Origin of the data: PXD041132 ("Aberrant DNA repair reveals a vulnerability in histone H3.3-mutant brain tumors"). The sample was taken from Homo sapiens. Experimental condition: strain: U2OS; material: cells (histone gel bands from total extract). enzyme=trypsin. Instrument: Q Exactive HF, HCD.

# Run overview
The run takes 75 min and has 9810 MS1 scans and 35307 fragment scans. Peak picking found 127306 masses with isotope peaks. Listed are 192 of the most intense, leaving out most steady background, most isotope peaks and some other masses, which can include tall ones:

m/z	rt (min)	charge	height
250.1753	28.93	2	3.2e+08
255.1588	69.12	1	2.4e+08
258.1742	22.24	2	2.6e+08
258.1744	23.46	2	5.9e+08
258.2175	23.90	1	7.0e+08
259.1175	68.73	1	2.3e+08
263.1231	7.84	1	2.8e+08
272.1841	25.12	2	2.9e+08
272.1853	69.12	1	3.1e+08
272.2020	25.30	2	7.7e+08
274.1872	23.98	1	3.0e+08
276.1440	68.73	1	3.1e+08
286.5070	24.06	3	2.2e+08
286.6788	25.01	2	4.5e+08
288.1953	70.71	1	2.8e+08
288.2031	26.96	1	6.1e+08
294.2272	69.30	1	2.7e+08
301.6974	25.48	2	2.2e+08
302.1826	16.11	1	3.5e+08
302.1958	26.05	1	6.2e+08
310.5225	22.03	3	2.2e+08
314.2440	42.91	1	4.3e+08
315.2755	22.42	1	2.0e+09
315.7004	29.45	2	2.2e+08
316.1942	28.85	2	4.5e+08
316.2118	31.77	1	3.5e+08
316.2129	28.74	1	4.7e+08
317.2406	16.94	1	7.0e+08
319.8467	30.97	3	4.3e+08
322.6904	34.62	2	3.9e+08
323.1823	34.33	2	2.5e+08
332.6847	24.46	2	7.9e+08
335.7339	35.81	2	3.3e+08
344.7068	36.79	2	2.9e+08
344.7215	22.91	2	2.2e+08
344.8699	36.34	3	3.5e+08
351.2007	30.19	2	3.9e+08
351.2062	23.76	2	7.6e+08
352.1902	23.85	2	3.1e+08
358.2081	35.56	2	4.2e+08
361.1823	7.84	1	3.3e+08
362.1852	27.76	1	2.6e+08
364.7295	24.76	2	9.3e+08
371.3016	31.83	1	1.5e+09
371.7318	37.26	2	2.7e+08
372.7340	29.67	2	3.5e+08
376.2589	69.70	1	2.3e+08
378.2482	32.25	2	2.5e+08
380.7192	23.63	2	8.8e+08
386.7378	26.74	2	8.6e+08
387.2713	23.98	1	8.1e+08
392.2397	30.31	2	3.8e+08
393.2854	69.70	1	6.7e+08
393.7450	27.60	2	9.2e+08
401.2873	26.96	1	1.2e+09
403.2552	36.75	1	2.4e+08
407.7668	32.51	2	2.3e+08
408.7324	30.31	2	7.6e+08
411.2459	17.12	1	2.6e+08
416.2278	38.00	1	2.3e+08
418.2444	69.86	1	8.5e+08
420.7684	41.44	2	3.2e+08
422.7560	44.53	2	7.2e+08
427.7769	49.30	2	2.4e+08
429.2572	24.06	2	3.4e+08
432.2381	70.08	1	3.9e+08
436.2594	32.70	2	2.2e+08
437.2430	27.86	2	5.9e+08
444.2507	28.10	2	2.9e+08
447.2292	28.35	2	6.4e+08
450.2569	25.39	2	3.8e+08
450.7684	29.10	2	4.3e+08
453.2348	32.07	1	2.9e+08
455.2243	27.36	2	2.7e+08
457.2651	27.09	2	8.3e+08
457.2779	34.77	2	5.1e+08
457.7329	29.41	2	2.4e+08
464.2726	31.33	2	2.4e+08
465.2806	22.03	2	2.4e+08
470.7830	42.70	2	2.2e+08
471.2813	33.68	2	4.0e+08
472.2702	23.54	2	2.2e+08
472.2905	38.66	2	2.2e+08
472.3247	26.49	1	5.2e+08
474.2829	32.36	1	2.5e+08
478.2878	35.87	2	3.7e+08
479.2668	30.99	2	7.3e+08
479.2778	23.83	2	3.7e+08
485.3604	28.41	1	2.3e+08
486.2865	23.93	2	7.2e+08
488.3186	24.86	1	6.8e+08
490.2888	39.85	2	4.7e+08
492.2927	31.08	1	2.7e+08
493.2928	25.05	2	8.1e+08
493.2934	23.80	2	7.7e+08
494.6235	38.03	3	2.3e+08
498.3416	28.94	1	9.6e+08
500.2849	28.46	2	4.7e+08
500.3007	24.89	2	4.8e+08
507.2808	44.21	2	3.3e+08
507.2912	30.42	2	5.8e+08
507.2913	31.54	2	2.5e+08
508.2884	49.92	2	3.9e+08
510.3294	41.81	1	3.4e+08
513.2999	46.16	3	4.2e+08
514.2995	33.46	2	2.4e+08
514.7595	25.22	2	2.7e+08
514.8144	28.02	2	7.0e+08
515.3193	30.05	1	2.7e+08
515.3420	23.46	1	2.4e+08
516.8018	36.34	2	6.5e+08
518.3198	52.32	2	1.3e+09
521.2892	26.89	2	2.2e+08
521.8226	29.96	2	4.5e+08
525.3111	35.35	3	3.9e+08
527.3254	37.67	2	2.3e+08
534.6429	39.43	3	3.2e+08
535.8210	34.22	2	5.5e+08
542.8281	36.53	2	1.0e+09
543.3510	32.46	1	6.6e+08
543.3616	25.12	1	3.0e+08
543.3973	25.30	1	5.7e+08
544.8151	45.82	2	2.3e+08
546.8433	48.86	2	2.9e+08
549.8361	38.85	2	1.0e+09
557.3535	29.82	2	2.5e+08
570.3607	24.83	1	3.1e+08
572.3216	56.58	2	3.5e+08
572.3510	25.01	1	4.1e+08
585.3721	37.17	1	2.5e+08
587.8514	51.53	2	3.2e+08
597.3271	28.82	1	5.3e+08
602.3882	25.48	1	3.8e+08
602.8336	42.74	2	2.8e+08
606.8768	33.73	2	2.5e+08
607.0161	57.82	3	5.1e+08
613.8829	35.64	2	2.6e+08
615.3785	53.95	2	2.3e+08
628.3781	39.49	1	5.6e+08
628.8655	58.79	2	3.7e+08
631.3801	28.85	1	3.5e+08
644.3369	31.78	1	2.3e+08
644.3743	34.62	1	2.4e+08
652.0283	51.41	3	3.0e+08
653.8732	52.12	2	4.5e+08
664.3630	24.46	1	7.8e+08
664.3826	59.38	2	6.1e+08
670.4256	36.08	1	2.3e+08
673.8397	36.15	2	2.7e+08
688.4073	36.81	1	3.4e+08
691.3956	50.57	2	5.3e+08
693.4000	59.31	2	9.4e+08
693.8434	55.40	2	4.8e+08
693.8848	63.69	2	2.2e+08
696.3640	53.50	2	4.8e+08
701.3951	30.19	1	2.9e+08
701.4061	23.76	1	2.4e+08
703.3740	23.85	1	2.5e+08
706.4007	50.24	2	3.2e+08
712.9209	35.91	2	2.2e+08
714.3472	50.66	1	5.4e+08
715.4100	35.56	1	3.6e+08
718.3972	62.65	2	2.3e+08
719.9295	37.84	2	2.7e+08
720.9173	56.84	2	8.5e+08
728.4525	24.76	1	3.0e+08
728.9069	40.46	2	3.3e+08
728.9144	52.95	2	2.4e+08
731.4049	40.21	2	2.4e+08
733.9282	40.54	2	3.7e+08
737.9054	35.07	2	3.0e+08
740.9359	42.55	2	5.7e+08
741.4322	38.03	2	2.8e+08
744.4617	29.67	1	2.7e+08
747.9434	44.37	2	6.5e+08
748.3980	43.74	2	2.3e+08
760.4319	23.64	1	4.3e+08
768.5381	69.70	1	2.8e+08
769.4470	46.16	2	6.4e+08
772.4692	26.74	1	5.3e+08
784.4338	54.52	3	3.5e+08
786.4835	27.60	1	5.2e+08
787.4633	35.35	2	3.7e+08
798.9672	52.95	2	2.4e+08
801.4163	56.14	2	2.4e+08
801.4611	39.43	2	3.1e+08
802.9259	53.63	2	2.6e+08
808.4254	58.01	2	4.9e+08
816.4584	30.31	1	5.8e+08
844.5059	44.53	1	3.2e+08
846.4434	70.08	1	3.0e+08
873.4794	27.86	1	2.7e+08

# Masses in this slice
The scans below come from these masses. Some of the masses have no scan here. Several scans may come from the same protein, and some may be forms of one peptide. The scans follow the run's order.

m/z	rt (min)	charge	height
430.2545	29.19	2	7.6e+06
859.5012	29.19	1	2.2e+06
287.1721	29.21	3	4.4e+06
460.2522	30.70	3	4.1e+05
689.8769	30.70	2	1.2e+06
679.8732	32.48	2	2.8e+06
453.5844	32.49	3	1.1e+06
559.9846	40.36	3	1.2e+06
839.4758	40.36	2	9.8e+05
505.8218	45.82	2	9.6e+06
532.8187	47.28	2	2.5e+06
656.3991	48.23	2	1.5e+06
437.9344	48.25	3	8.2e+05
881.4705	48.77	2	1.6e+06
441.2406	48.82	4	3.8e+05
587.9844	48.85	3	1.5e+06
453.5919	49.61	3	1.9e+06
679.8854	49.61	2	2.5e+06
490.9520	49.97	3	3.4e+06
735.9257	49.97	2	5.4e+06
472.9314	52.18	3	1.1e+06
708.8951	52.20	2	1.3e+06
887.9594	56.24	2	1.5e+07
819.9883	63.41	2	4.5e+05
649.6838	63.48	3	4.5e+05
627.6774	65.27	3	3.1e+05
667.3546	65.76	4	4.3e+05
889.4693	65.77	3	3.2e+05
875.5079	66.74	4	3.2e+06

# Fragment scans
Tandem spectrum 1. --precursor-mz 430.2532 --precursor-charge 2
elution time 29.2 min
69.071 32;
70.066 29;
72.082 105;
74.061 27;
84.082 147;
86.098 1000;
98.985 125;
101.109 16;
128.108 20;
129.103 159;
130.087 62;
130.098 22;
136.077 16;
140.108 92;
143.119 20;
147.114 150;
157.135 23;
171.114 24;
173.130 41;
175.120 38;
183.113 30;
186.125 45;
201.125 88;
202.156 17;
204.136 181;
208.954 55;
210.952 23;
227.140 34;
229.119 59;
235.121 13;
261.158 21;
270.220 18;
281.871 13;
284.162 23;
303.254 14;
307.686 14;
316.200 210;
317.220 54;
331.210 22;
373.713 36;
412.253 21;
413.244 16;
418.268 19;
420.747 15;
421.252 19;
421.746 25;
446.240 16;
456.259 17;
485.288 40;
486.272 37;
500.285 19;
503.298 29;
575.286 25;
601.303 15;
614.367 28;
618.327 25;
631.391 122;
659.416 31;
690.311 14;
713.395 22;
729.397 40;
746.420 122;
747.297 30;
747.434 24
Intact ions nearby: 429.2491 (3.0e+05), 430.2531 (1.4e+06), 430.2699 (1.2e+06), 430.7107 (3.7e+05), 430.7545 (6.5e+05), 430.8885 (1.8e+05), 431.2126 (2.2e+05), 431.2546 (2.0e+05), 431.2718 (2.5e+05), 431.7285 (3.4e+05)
Explained peaks: 147.114 is y1 +K, 261.158 is y2 +N, 631.391 is y5 +TRL, 316.200 is y5 2+, 746.420 is y6 +D, 373.713 is y6 2+, 229.119 is b2 +ID, 486.272 is b4 +TR, 713.395 is b6 +LN, 129.103 is y1-H2O, 130.087 is y1-NH3, 614.367 is y5-NH3, 307.686 is y5-NH3 2+, 729.397 is y6-NH3, 201.125 is a2, 421.252 is p-H2O 2+, 421.746 is p-NH3 2+, 485.288 is int(TRLN), 74.061 is Imm-T, 84.082 is Imm-K-NH3, 86.098 is Imm-L/I, 101.109 is Imm-K
Peptide call: IDTRLNK - fairly high
Source protein: Large ribosomal subunit protein eL31 (RPL31, P62899)

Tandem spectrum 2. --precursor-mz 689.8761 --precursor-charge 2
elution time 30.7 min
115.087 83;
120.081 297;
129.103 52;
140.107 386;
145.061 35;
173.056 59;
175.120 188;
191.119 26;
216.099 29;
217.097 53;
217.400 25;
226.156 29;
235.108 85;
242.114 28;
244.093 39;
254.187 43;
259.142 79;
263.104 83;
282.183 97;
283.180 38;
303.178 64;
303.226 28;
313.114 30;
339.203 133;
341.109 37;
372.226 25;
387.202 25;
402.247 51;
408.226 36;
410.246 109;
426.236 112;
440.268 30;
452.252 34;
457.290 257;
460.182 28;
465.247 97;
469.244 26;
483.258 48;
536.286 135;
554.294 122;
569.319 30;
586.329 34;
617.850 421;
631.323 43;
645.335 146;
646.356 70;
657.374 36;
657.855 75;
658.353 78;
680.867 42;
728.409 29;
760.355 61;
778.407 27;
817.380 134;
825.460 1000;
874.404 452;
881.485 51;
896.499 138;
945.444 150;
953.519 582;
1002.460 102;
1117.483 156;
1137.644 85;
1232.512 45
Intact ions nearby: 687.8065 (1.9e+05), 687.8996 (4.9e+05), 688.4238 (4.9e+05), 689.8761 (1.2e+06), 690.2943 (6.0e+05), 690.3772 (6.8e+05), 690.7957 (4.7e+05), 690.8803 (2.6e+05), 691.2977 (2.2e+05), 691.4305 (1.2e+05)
Explained peaks: 175.120 is y1 +R, 457.290 is y4 +PGK, 586.329 is y5 +E, 657.374 is y6 +A, 728.409 is y7 +A, 825.460 is y8 +P, 896.499 is y9 +A, 953.519 is y10 +G, 1137.644 is y11 +K(prop), 569.319 is y11 2+, 617.850 is y12 2+ +P, 646.356 is y13 2+ +G, 145.061 is b2 +SG, 242.114 is b3 +P, 426.236 is b4 +K(prop), 483.258 is b5 +G, 554.294 is b6 +A, 440.268 is y4-NH3, 408.226 is b4-H2O, 465.247 is b5-H2O, 536.286 is b6-H2O, 680.867 is p-H2O 2+, 254.187 is int(PK(prop)-CO), 282.183 is int(PK(prop)), 283.180 is int(PGK), 339.203 is int(GPK(prop))
Peptide call: SGPK(prop)GAPAAEPGKR - fairly high
Source protein: Inhibitor of nuclear factor kappa-B kinase-interacting protein (IKBIP, Q70UQ0)

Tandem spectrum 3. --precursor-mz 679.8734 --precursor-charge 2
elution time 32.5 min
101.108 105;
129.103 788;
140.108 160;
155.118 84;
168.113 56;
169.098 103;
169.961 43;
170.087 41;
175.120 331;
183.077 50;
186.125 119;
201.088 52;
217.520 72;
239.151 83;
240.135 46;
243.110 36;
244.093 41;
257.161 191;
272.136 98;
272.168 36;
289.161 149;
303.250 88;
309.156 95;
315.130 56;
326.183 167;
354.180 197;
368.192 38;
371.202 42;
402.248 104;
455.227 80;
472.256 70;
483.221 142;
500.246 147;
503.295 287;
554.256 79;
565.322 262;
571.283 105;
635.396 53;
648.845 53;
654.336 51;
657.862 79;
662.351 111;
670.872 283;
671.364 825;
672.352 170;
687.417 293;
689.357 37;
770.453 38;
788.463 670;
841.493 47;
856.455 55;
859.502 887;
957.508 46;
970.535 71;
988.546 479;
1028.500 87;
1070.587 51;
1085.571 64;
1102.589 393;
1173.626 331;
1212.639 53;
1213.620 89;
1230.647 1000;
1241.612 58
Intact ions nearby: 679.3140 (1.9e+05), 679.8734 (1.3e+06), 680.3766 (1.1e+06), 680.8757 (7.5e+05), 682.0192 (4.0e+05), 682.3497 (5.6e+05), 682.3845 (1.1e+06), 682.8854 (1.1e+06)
Explained peaks: 175.120 is y1 +R, 289.161 is y2 +N, 402.248 is y3 +L, 503.295 is y4 +T, 687.417 is y5 +K(prop), 788.463 is y6 +T, 859.502 is y7 +A, 988.546 is y8 +E, 1102.589 is y9 +N, 1173.626 is y10 +A, 1230.647 is y11 +G, 186.125 is b2 +KG, 257.161 is b3 +A, 371.202 is b4 +N, 500.246 is b5 +E, 571.283 is b6 +A, 856.455 is b8 +TK(prop), 957.508 is b9 +T, 1070.587 is b10 +L, 272.136 is y2-NH3, 770.453 is y6-H2O, 841.493 is y7-H2O, 970.535 is y8-H2O, 1085.571 is y9-NH3, 1212.639 is y11-H2O, 1213.620 is y11-NH3, 168.113 is b2-H2O, 169.098 is b2-NH3, 239.151 is b3-H2O, 240.135 is b3-NH3, 354.180 is b4-NH3, 483.221 is b5-NH3, 554.256 is b6-NH3, 101.108 is a1, 472.256 is a5, 670.872 is p-H2O 2+, 671.364 is p-NH3 2+, 183.077 is int(EA-H2O), 201.088 is int(EA), 243.110 is int(GAN), 244.093 is int(NE), 315.130 is int(ANE)
Peptide call: KGANEATK(prop)TLNR - fairly high
Source protein: NHP2-like protein 1 (SNU13, P55769)

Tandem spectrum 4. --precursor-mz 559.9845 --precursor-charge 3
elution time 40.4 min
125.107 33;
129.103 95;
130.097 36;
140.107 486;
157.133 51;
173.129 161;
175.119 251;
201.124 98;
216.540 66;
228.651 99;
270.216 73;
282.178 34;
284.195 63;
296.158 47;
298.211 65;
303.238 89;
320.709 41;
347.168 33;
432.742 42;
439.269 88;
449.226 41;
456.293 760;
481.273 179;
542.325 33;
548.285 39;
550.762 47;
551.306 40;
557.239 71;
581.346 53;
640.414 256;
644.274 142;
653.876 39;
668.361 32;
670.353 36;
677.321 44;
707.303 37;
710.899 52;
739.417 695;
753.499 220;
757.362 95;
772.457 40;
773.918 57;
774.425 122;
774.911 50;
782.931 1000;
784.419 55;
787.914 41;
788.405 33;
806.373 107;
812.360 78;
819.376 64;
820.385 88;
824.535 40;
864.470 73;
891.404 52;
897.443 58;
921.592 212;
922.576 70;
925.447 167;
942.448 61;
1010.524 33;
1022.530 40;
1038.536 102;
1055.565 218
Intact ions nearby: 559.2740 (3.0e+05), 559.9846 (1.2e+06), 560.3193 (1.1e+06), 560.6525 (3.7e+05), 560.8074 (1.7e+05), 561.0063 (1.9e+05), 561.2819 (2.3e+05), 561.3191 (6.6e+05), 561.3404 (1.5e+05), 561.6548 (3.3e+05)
Explained peaks: 175.119 is y1 +R, 456.293 is y3 +PK(prop), 228.651 is y3 2+, 640.414 is y4 +K(prop), 320.709 is y4 2+, 753.499 is y5 +L, 824.535 is y6 +A, 921.592 is y7 +P, 653.876 is y10 2+ +NRD, 710.899 is y11 2+ +N, 739.417 is y12 2+ +G, 782.931 is y13 2+ +S, 201.124 is b2 +LS, 757.362 is b7, 925.447 is b9 +PA, 1038.536 is b10 +L, 439.269 is y3-NH3, 773.918 is y13-H2O 2+, 774.425 is y13-NH3 2+, 173.129 is a2, 270.216 is int(LK(prop)-CO), 298.211 is int(LK(prop))
Peptide call: LSGNNRDPALK(prop)PK(prop)R - fairly high
Source protein: RNA demethylase ALKBH5 (ALKBH5, Q6P6C2)

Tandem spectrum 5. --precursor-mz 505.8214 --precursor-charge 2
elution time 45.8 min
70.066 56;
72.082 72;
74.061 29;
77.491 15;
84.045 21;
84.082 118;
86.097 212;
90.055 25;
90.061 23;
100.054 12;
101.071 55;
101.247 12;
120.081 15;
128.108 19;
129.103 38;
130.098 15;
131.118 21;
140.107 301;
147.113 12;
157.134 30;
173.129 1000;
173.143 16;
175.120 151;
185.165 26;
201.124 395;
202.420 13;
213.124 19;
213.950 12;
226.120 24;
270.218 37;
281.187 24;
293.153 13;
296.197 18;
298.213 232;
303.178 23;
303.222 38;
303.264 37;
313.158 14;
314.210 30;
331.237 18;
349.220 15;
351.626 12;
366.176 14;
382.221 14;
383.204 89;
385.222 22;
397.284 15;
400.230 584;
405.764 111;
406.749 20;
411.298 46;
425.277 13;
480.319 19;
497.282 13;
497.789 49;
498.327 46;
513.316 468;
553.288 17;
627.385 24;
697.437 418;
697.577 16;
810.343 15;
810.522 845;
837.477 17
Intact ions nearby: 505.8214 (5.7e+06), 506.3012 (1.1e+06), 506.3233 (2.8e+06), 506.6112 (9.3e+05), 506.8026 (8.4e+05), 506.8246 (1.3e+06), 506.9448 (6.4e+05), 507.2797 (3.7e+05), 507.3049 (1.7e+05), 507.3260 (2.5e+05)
Explained peaks: 175.120 is y1 +R, 303.178 is y2 +Q, 400.230 is y3 +P, 513.316 is y4 +I, 697.437 is y5 +K(prop), 349.220 is y5 2+, 810.522 is y6 +L, 405.764 is y6 2+, 201.124 is b2 +TV, 314.210 is b3 +L, 498.327 is b4 +K(prop), 382.221 is y3-H2O, 383.204 is y3-NH3, 296.197 is b3-H2O, 480.319 is b4-H2O, 74.061 is a1, 173.129 is a2, 226.120 is int(PQ), 270.218 is int(LK(prop)-CO), 298.213 is int(LK(prop)), 397.284 is int(VLK(prop)), 411.298 is int(LK(prop)I), 70.066 is Imm-P, 72.082 is Imm-V, 84.045 is Imm-Q-NH3, 86.097 is Imm-L/I, 101.071 is Imm-Q
Peptide call: TVLK(prop)IPQR - fairly high
Source protein: Mitochondrial inner membrane protein OXA1L (OXA1L, Q15070)

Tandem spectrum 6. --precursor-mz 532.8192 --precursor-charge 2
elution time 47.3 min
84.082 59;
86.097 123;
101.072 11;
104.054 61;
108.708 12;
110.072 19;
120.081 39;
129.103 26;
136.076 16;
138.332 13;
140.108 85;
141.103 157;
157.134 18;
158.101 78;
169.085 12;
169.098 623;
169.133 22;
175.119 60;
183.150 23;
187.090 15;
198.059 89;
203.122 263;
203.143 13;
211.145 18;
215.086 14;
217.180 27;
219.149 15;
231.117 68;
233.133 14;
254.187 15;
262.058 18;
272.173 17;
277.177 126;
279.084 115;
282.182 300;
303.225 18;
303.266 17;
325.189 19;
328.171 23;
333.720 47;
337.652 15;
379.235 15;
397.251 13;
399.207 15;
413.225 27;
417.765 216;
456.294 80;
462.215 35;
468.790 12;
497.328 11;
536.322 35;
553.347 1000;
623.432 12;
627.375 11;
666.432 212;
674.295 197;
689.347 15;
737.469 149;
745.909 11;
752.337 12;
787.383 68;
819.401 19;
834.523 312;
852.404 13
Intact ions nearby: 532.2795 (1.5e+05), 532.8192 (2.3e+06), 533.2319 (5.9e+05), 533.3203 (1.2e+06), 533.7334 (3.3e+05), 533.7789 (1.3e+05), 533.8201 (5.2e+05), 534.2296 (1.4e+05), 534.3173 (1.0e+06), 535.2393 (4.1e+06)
Explained peaks: 175.119 is y1 +R, 456.294 is y3 +PK(prop), 553.347 is y4 +P, 277.177 is y4 2+, 666.432 is y5 +L, 333.720 is y5 2+, 737.469 is y6 +A, 834.523 is y7 +P, 417.765 is y7 2+, 231.117 is b2 +MV, 328.171 is b3 +P, 399.207 is b4 +A, 536.322 is y4-NH3, 203.122 is a2, 141.103 is int(PA-CO), 169.098 is int(PA), 183.150 is int(LP-CO), 211.145 is int(LP), 254.187 is int(PK(prop)-CO), 282.182 is int(PK(prop)), 379.235 is int(PPK(prop)), 86.097 is Imm-L/I, 104.054 is Imm-M
Peptide call: MVPALPPK(prop)R - fairly high
Source protein: Sorting nexin-8 (SNX8, Q9Y5X2)

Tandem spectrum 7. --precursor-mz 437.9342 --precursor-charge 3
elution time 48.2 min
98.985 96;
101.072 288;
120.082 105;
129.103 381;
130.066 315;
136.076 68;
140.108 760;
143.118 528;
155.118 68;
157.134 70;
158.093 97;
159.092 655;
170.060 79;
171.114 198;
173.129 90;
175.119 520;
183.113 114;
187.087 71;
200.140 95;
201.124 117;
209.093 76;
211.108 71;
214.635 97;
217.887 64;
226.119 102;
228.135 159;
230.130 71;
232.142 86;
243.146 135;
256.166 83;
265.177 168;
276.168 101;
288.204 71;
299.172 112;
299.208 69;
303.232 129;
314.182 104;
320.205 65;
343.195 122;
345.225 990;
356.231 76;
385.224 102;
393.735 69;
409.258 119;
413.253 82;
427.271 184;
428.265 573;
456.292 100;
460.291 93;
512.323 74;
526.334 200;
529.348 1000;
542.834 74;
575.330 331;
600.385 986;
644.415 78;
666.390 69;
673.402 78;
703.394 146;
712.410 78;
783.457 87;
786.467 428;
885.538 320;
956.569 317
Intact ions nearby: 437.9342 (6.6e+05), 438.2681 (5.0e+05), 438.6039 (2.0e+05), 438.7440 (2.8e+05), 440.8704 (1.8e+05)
Explained peaks: 175.119 is y1 +R, 288.204 is y2 +I, 345.225 is y3 +G, 529.348 is y4 +K(prop), 265.177 is y4 2+, 600.385 is y5 +A, 786.467 is y6 +W, 393.735 is y6 2+, 885.538 is y7 +V, 956.569 is y8 +A, 542.834 is y9 2+ +K, 228.135 is b2 +LN, 356.231 is b3 +K, 427.271 is b4 +A, 526.334 is b5 +V, 712.410 is b6 +W, 783.457 is b7 +A, 158.093 is y1-NH3, 512.323 is y4-NH3, 385.224 is y6-NH3 2+, 211.108 is b2-NH3, 409.258 is b4-H2O, 200.140 is a2, 143.118 is int(AV-CO), 171.114 is int(AV), 243.146 is int(NK), 256.166 is int(AK(prop)), 299.208 is int(KAV), 314.182 is int(NKA), 413.253 is int(NKAV), 159.092 is Imm-W
Peptide call: LNKAVWAK(prop)GIR - fairly high
Source protein: Large ribosomal subunit protein eL31 (RPL31, P62899)

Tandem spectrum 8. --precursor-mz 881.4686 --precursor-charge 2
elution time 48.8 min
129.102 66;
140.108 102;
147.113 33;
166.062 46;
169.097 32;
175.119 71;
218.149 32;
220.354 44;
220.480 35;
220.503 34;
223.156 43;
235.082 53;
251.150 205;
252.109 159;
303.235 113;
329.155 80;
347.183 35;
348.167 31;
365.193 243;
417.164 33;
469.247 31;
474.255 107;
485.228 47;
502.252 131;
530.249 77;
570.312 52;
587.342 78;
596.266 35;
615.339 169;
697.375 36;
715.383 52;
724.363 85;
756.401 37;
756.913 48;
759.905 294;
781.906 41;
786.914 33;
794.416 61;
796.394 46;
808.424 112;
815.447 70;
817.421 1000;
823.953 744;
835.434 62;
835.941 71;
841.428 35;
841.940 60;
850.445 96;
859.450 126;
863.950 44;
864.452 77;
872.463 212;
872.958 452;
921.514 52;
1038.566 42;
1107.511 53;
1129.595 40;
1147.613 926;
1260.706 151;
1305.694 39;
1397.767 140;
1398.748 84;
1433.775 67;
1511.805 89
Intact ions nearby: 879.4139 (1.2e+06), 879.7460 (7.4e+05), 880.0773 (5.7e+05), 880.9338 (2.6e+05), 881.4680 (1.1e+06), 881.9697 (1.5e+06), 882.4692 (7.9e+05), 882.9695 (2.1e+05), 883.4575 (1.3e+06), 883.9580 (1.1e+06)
Explained peaks: 175.119 is y1 +R, 808.424 is y6, 921.514 is y7 +I, 1147.613 is y9 +PE, 1260.706 is y10 +L, 1397.767 is y11 +H, 1511.805 is y12 +N, 756.401 is y12 2+, 251.150 is b2 +IH, 365.193 is b3 +N, 502.252 is b4 +H, 615.339 is b5 +L, 841.428 is b7 +PE, 794.416 is b13 2+, 1129.595 is y9-H2O, 347.183 is b3-H2O, 348.167 is b3-NH3, 485.228 is b4-NH3, 469.247 is b8-NH3 2+, 223.156 is a2, 474.255 is a4, 587.342 is a5, 872.463 is p-H2O 2+, 872.958 is p-NH3 2+, 252.109 is int(HN)
Peptide call: IHNHLPEIQK(prop)FSSR - fairly high
Source protein: Mitochondrial inner membrane protein OXA1L (OXA1L, Q15070)

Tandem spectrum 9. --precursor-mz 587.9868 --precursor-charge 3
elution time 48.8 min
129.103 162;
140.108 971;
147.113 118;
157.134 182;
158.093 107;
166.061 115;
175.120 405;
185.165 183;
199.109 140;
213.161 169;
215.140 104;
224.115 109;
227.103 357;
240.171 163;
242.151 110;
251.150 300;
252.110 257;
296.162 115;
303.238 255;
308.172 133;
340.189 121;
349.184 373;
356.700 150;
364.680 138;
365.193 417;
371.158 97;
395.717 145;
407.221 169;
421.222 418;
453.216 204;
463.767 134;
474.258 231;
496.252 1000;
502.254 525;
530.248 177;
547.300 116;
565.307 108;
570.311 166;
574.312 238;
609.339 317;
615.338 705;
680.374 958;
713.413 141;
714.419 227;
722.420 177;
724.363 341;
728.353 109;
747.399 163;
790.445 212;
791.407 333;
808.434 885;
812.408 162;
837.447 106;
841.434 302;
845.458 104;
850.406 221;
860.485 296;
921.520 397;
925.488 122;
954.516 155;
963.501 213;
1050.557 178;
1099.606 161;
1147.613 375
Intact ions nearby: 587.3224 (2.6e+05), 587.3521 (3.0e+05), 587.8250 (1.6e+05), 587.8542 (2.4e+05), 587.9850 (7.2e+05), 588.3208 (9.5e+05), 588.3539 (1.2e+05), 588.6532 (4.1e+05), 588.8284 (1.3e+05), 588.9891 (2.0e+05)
The same neutral mass as scan 8, in a different charge state and at about the same time. Shared peaks include that scan's b3, b4, b5, b7, y1, y6, y7 and y9.
Explained peaks: 175.120 is y1 +R, 349.184 is y3 +SS, 496.252 is y4 +F, 680.374 is y5 +K(prop), 808.434 is y6 +Q, 921.520 is y7 +I, 1050.557 is y8 +E, 1147.613 is y9 +P, 574.312 is y9 2+, 251.150 is b2 +IH, 365.193 is b3 +N, 502.254 is b4 +H, 615.338 is b5 +L, 308.172 is b5 2+, 356.700 is b6 2+ +P, 841.434 is b7 +E, 421.222 is b7 2+, 954.516 is b8 +I, 158.093 is y1-NH3, 791.407 is y6-NH3, 395.717 is y6-H2O 2+, 565.307 is y9-H2O 2+, 747.399 is y12-H2O 2+, 474.258 is a4, 199.109 is int(PE-CO), 224.115 is int(HN-CO), 227.103 is int(PE), 242.151 is int(IQ), 252.110 is int(HN), 340.189 is int(LPE)
Peptide call: IHNHLPEIQK(prop)FSSR - fairly high
Source protein: Mitochondrial inner membrane protein OXA1L (OXA1L, Q15070)

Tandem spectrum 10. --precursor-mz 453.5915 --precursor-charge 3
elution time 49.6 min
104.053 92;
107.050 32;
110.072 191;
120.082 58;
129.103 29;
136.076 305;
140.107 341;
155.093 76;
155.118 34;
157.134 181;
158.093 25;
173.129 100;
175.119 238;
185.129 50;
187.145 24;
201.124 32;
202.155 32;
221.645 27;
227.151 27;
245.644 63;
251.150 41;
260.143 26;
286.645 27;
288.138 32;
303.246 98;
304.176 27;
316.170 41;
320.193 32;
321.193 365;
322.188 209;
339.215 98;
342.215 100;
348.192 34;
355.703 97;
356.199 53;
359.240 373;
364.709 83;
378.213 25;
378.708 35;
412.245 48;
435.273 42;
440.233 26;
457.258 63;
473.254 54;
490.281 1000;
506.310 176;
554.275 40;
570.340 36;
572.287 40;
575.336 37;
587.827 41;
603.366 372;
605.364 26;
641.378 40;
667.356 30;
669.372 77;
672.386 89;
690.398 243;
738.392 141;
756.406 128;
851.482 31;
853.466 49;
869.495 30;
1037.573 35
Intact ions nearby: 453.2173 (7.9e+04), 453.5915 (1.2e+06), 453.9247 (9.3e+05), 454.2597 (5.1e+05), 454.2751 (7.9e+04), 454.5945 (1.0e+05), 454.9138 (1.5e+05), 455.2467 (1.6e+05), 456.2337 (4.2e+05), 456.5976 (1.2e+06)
Explained peaks: 175.119 is y1 +R, 359.240 is y2 +K(prop), 490.281 is y3 +M, 245.644 is y3 2+, 603.366 is y4 +L, 690.398 is y5 +S, 853.466 is y6 +Y, 587.827 is y8 2+ +HK(prop), 185.129 is b2 +AL, 322.188 is b3 +H, 506.310 is b4 +K(prop), 669.372 is b5 +Y, 756.406 is b6 +S, 378.708 is b6 2+, 869.495 is b7 +L, 158.093 is y1-NH3, 342.215 is y2-NH3, 473.254 is y3-NH3, 672.386 is y5-H2O, 304.176 is b3-H2O, 738.392 is b6-H2O, 851.482 is b7-H2O, 157.134 is a2, 641.378 is a5, 173.129 is int(SL-CO), 201.124 is int(SL), 251.150 is int(LH), 316.170 is int(MK(prop)), 348.192 is int(K(prop)Y), 435.273 is int(LHK(prop)), 572.287 is int(HK(prop)YS), 104.053 is Imm-M, 110.072 is Imm-H, 136.076 is Imm-Y
Peptide call: ALHK(prop)YSLMK(prop)R - fairly high
Source protein: Sorting nexin-8 (SNX8, Q9Y5X2)

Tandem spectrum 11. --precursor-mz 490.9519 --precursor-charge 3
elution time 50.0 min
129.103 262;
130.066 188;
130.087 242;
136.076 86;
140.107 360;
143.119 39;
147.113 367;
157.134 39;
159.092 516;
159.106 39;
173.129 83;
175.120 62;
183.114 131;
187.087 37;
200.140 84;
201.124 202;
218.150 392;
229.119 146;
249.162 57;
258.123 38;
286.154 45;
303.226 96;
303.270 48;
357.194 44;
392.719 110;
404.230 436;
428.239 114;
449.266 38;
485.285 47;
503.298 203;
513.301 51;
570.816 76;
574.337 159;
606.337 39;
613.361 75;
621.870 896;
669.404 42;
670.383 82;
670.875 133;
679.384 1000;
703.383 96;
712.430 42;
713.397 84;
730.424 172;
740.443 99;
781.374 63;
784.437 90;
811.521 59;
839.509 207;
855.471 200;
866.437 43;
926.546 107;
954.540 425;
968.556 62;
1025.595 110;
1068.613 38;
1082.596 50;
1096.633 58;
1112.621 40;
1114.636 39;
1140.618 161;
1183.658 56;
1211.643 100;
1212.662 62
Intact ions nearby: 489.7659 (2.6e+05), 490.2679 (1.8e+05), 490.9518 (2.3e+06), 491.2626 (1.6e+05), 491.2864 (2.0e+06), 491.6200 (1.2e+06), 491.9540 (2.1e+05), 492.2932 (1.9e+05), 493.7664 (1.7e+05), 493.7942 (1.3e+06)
Against scan 1, the neutral mass is about 611.34 Da heavier. Shared peaks include that scan's b2, b6 and y1. Moved by the same mass, divided by the ion's charge: that scan's y5 2+ to 621.870 (y10 2+ here), y6 2+ to 679.384 (y11 2+ here).
Explained peaks: 147.113 is y1 +K, 218.150 is y2 +A, 404.230 is y3 +W, 503.298 is y4 +V, 574.337 is y5 +A, 621.870 is y10 2+, 679.384 is y11 2+ +D, 229.119 is b2 +ID, 713.397 is b6, 449.266 is b7 2+ +K(prop), 968.556 is b8 +A, 129.103 is y1-H2O, 130.087 is y1-NH3, 200.140 is y2-H2O, 485.285 is y4-H2O, 855.471 is y7-NH3, 428.239 is y7-NH3 2+, 613.361 is y10-NH3 2+, 670.383 is y11-H2O 2+, 670.875 is y11-NH3 2+, 201.124 is a2, 258.123 is int(WA), 286.154 is int(VW), 357.194 is int(AVW), 159.092 is Imm-W
Peptide call: IDTRLNK(prop)AVWAK - fairly high
Source protein: Large ribosomal subunit protein eL31 (RPL31, P62899)

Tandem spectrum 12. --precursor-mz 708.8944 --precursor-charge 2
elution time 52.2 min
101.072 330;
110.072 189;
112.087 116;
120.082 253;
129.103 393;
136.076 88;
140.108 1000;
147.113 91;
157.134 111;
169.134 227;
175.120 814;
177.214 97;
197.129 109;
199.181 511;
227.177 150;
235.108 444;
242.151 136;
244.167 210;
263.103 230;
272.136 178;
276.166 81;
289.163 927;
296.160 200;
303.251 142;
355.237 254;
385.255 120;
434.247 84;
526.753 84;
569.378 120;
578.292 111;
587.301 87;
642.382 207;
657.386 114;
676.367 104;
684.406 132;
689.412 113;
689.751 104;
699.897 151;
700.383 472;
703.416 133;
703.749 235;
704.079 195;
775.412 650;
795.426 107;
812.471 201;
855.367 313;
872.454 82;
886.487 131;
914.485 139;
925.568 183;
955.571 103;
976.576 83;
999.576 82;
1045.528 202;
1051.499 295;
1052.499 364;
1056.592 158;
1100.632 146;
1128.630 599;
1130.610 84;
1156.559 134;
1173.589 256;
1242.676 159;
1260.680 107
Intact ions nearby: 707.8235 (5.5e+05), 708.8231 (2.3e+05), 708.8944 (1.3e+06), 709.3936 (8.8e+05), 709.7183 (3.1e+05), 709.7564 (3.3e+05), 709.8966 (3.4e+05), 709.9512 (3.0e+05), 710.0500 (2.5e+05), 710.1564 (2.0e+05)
Explained peaks: 175.120 is y1 +R, 289.163 is y2 +N, 775.412 is y6, 227.177 is b2 +LI, 355.237 is b3 +Q, 642.382 is b5 +MR, 886.487 is b7 +PF, 999.576 is b8 +L, 1128.630 is b9 +E, 1242.676 is b10 +N, 272.136 is y2-NH3, 914.485 is y7-NH3, 1045.528 is y8-NH3, 1173.589 is y9-NH3, 587.301 is y9-NH3 2+, 199.181 is a2, 1100.632 is a9, 699.897 is p-H2O 2+, 700.383 is p-NH3 2+, 242.151 is int(IQ), 101.072 is Imm-Q, 112.087 is Imm-R-NH3, 120.082 is Imm-F
Peptide call: LIQMRPFLENR - high
Source protein: DNA polymerase delta subunit 2 (POLD2, P49005)

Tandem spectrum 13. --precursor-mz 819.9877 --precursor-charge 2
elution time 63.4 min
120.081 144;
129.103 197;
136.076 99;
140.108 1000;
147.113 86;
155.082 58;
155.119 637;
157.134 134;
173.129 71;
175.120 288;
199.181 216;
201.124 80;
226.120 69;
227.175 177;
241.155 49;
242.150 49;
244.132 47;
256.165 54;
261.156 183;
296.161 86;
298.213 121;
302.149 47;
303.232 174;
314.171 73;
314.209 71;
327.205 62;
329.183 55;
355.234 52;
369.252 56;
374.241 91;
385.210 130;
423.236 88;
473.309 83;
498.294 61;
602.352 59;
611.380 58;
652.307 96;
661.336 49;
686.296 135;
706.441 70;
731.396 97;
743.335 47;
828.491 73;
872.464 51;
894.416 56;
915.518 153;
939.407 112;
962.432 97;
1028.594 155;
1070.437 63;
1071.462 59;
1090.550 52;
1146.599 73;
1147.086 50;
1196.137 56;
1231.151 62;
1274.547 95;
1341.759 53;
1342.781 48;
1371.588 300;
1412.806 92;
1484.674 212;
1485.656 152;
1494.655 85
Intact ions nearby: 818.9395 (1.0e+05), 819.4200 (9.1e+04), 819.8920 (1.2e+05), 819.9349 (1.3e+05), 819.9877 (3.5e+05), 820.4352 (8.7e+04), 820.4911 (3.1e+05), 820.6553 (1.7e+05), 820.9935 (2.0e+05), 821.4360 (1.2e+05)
Explained peaks: 147.113 is y1 +K, 261.156 is y2 +N, 374.241 is y3 +I, 473.309 is y4 +V, 602.352 is y5 +E, 731.396 is y6 +E, 915.518 is y7 +K(prop), 1028.594 is y8 +L, 1341.759 is y10 +EK(prop), 1412.806 is y11 +A, 227.175 is b2 +LL, 298.213 is b3 +A, 611.380 is b5 +EK(prop), 129.103 is y1-H2O, 244.132 is y2-NH3, 199.181 is a2, 296.161 is int(LAE-H2O), 314.171 is int(LAE), 327.205 is int(VIN), 385.210 is int(AEK(prop)), 498.294 is int(LAEK(prop))
Peptide call: LLAEK(prop)LK(prop)EEVINK - fairly high
Source protein: Cilia- and flagella-associated protein 36 (CFAP36, Q96G28)

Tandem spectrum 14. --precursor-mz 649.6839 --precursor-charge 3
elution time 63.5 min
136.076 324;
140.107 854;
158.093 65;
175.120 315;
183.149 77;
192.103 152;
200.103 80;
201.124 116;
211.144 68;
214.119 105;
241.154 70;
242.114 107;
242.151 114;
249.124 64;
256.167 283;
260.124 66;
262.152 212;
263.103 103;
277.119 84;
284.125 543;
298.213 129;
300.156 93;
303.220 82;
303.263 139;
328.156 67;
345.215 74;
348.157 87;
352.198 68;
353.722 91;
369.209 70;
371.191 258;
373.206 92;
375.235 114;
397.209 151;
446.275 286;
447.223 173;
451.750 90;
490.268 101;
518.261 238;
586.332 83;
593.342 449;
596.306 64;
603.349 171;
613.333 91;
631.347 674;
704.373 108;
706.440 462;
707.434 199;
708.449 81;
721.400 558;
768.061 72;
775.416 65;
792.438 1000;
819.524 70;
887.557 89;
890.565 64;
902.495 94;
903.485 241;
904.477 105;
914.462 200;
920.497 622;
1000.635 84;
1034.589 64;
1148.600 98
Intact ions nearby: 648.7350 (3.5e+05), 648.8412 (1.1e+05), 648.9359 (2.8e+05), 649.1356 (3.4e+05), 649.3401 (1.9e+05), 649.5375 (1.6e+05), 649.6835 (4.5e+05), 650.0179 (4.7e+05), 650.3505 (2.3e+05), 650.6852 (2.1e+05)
Explained peaks: 175.120 is y1 +R, 262.152 is y2 +S, 375.235 is y3 +I, 446.275 is y4 +A, 593.342 is y5 +F, 721.400 is y6 +Q, 792.438 is y7 +A, 920.497 is y8 +Q, 1148.600 is y10 +DI, 256.167 is b2 +AK(prop), 371.191 is b3 +D, 518.261 is b4 +F, 631.347 is b5 +L, 914.462 is b8 +PAD, 158.093 is y1-NH3, 704.373 is y6-NH3, 352.198 is y6-H2O 2+, 775.416 is y7-NH3, 902.495 is y8-H2O, 451.750 is y8-H2O 2+, 613.333 is b5-H2O, 490.268 is a4, 603.349 is a5, 183.149 is int(LP-CO), 200.103 is int(QA), 201.124 is int(IS), 211.144 is int(LP), 242.151 is int(IQ), 263.103 is int(DF), 284.125 is int(PAD), 300.156 is int(K(prop)D), 397.209 is int(LPAD), 447.223 is int(K(prop)DF), 596.306 is int(PADIQA)
Peptide call: AK(prop)DFLPADIQAQFAISR - fairly high
Source protein: Sorting nexin-8 (SNX8, Q9Y5X2)

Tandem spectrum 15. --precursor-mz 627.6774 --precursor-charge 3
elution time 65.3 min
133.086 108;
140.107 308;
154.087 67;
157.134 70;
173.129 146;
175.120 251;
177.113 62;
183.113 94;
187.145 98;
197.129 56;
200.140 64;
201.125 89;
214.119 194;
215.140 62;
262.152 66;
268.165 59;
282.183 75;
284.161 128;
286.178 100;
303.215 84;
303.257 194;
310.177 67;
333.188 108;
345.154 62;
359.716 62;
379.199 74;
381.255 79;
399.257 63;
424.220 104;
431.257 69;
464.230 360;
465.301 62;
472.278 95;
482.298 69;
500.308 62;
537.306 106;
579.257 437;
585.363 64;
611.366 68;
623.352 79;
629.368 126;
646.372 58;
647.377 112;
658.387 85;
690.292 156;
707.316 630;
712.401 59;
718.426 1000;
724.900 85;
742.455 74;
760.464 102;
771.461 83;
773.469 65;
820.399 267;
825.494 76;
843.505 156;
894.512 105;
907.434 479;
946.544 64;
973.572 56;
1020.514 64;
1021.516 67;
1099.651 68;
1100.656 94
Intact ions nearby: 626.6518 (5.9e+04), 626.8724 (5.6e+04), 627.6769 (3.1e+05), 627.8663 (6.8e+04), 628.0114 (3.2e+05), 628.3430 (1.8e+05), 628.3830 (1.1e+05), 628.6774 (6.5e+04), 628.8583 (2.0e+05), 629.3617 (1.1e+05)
Explained peaks: 175.120 is y1 +R, 262.152 is y2 +S, 333.188 is y3 +A, 464.230 is y4 +M, 579.257 is y5 +D, 707.316 is y6 +Q, 820.399 is y7 +L, 907.434 is y8 +S, 1020.514 is y9 +L, 215.140 is b2 +LT, 399.257 is b3 +K(prop), 500.308 is b4 +T, 647.377 is b5 +F, 760.464 is b6 +L, 431.257 is b7 2+ +T, 690.292 is y6-NH3, 345.154 is y6-H2O 2+, 197.129 is b2-H2O, 381.255 is b3-H2O, 482.298 is b4-H2O, 629.368 is b5-H2O, 742.455 is b6-H2O, 843.505 is b7-H2O, 187.145 is a2, 173.129 is int(LS-CO), 183.113 is int(LS-H2O), 201.125 is int(LS), 268.165 is int(TK(prop)-H2O), 286.178 is int(TK(prop)), 1021.516 is y9 iso1
Peptide call: LTK(prop)TFLTLSLQDMASR - fairly high
Source protein: COP9 signalosome complex subunit 3 (COPS3, Q9UNS2)

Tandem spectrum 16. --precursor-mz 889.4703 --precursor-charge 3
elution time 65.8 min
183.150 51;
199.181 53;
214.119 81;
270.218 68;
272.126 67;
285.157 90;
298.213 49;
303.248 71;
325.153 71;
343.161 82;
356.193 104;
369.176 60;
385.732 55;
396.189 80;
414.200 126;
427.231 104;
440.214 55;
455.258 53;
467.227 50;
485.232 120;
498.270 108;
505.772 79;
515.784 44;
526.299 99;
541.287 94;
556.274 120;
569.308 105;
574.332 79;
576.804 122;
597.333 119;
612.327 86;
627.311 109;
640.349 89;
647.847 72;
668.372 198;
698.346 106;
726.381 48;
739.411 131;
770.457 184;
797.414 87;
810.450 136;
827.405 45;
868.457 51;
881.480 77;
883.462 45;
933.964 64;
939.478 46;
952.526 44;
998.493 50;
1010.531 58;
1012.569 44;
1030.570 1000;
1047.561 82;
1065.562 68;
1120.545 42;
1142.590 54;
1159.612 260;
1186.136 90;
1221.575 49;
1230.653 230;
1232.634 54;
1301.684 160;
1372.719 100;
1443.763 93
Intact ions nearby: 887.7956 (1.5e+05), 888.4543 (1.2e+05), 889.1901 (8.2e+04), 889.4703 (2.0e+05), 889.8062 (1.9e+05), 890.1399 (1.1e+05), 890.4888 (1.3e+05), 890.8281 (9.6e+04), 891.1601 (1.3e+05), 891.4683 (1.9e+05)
Explained peaks: 574.332 is y5, 770.457 is y7 +PV, 385.732 is y7 2+, 1030.570 is y9 +PY, 515.784 is y9 2+, 1159.612 is y10 +E, 1230.653 is y11 +A, 1301.684 is y12 +A, 1372.719 is y13 +A, 1443.763 is y14 +A, 272.126 is b3 +EAA, 343.161 is b4 +A, 414.200 is b5 +A, 485.232 is b6 +A, 556.274 is b7 +A, 627.311 is b8 +A, 698.346 is b9 +A, 797.414 is b10 +V, 868.457 is b11 +A, 939.478 is b12 +A, 1010.531 is b13 +A, 1012.569 is y9-H2O, 1142.590 is y10-NH3, 1047.561 is y23-NH3 2+, 325.153 is b4-H2O, 396.189 is b5-H2O, 467.227 is b6-H2O, 883.462 is p-H2O 3+, 214.119 is int(AAA), 285.157 is int(AAAA), 369.176 is int(AAEP)
Peptide call: EAAAAAAAAVAAAAAAAAAAEPYPVSGAK(prop)R - fairly high
Source protein: RNA demethylase ALKBH5 (ALKBH5, Q6P6C2)

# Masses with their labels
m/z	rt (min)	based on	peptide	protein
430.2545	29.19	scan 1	IDTRLNK	RPL31
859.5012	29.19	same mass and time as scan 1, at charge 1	IDTRLNK	RPL31
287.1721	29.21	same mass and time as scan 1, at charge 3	IDTRLNK	RPL31
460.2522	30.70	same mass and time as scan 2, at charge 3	SGPK(prop)GAPAAEPGKR	IKBIP
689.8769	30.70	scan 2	SGPK(prop)GAPAAEPGKR	IKBIP
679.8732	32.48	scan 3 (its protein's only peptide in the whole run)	KGANEATK(prop)TLNR	SNU13 (rests on one peptide)
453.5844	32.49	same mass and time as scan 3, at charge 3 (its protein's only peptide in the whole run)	KGANEATK(prop)TLNR	SNU13 (rests on one peptide)
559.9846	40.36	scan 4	LSGNNRDPALK(prop)PK(prop)R	ALKBH5
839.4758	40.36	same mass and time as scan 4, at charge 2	LSGNNRDPALK(prop)PK(prop)R	ALKBH5
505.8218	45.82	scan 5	TVLK(prop)IPQR	OXA1L
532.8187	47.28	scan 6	MVPALPPK(prop)R	SNX8
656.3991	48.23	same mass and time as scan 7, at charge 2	LNKAVWAK(prop)GIR	RPL31
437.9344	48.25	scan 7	LNKAVWAK(prop)GIR	RPL31
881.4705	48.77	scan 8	IHNHLPEIQK(prop)FSSR	OXA1L
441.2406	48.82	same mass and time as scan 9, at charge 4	IHNHLPEIQK(prop)FSSR	OXA1L
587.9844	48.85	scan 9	IHNHLPEIQK(prop)FSSR	OXA1L
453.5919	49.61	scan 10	ALHK(prop)YSLMK(prop)R	SNX8
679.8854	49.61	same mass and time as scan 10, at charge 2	ALHK(prop)YSLMK(prop)R	SNX8
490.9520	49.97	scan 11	IDTRLNK(prop)AVWAK	RPL31
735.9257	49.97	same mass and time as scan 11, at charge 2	IDTRLNK(prop)AVWAK	RPL31
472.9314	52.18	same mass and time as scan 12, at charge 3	LIQMRPFLENR	POLD2
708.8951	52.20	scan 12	LIQMRPFLENR	POLD2
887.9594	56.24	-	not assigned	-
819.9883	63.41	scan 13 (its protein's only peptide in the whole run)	LLAEK(prop)LK(prop)EEVINK	CFAP36 (rests on one peptide)
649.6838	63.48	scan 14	AK(prop)DFLPADIQAQFAISR	SNX8
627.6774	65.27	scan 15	LTK(prop)TFLTLSLQDMASR	COPS3
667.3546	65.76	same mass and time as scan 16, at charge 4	EAAAAAAAAVAAAAAAAAAAEPYPVSGAK(prop)R	ALKBH5
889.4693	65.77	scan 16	EAAAAAAAAVAAAAAAAAAAEPYPVSGAK(prop)R	ALKBH5
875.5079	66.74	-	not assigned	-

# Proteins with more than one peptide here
- Scans 1, 7 and 11: 3 peptides of Large ribosomal subunit protein eL31 (RPL31, P62899). These scans cover residues 64-78 of its 125 residues.
- Scans 4 and 16: 2 peptides of RNA demethylase ALKBH5 (ALKBH5, Q6P6C2). These scans cover residues 29-58 and 311-324 of its 394 residues.
- Scans 5, 8 and 9: 2 peptides of Mitochondrial inner membrane protein OXA1L (OXA1L, Q15070). These scans cover residues 169-182 and 340-347 of its 435 residues.
- Scans 6, 10 and 14: 3 peptides of Sorting nexin-8 (SNX8, Q9Y5X2). These scans cover residues 128-136, 206-222 and 345-354 of its 465 residues.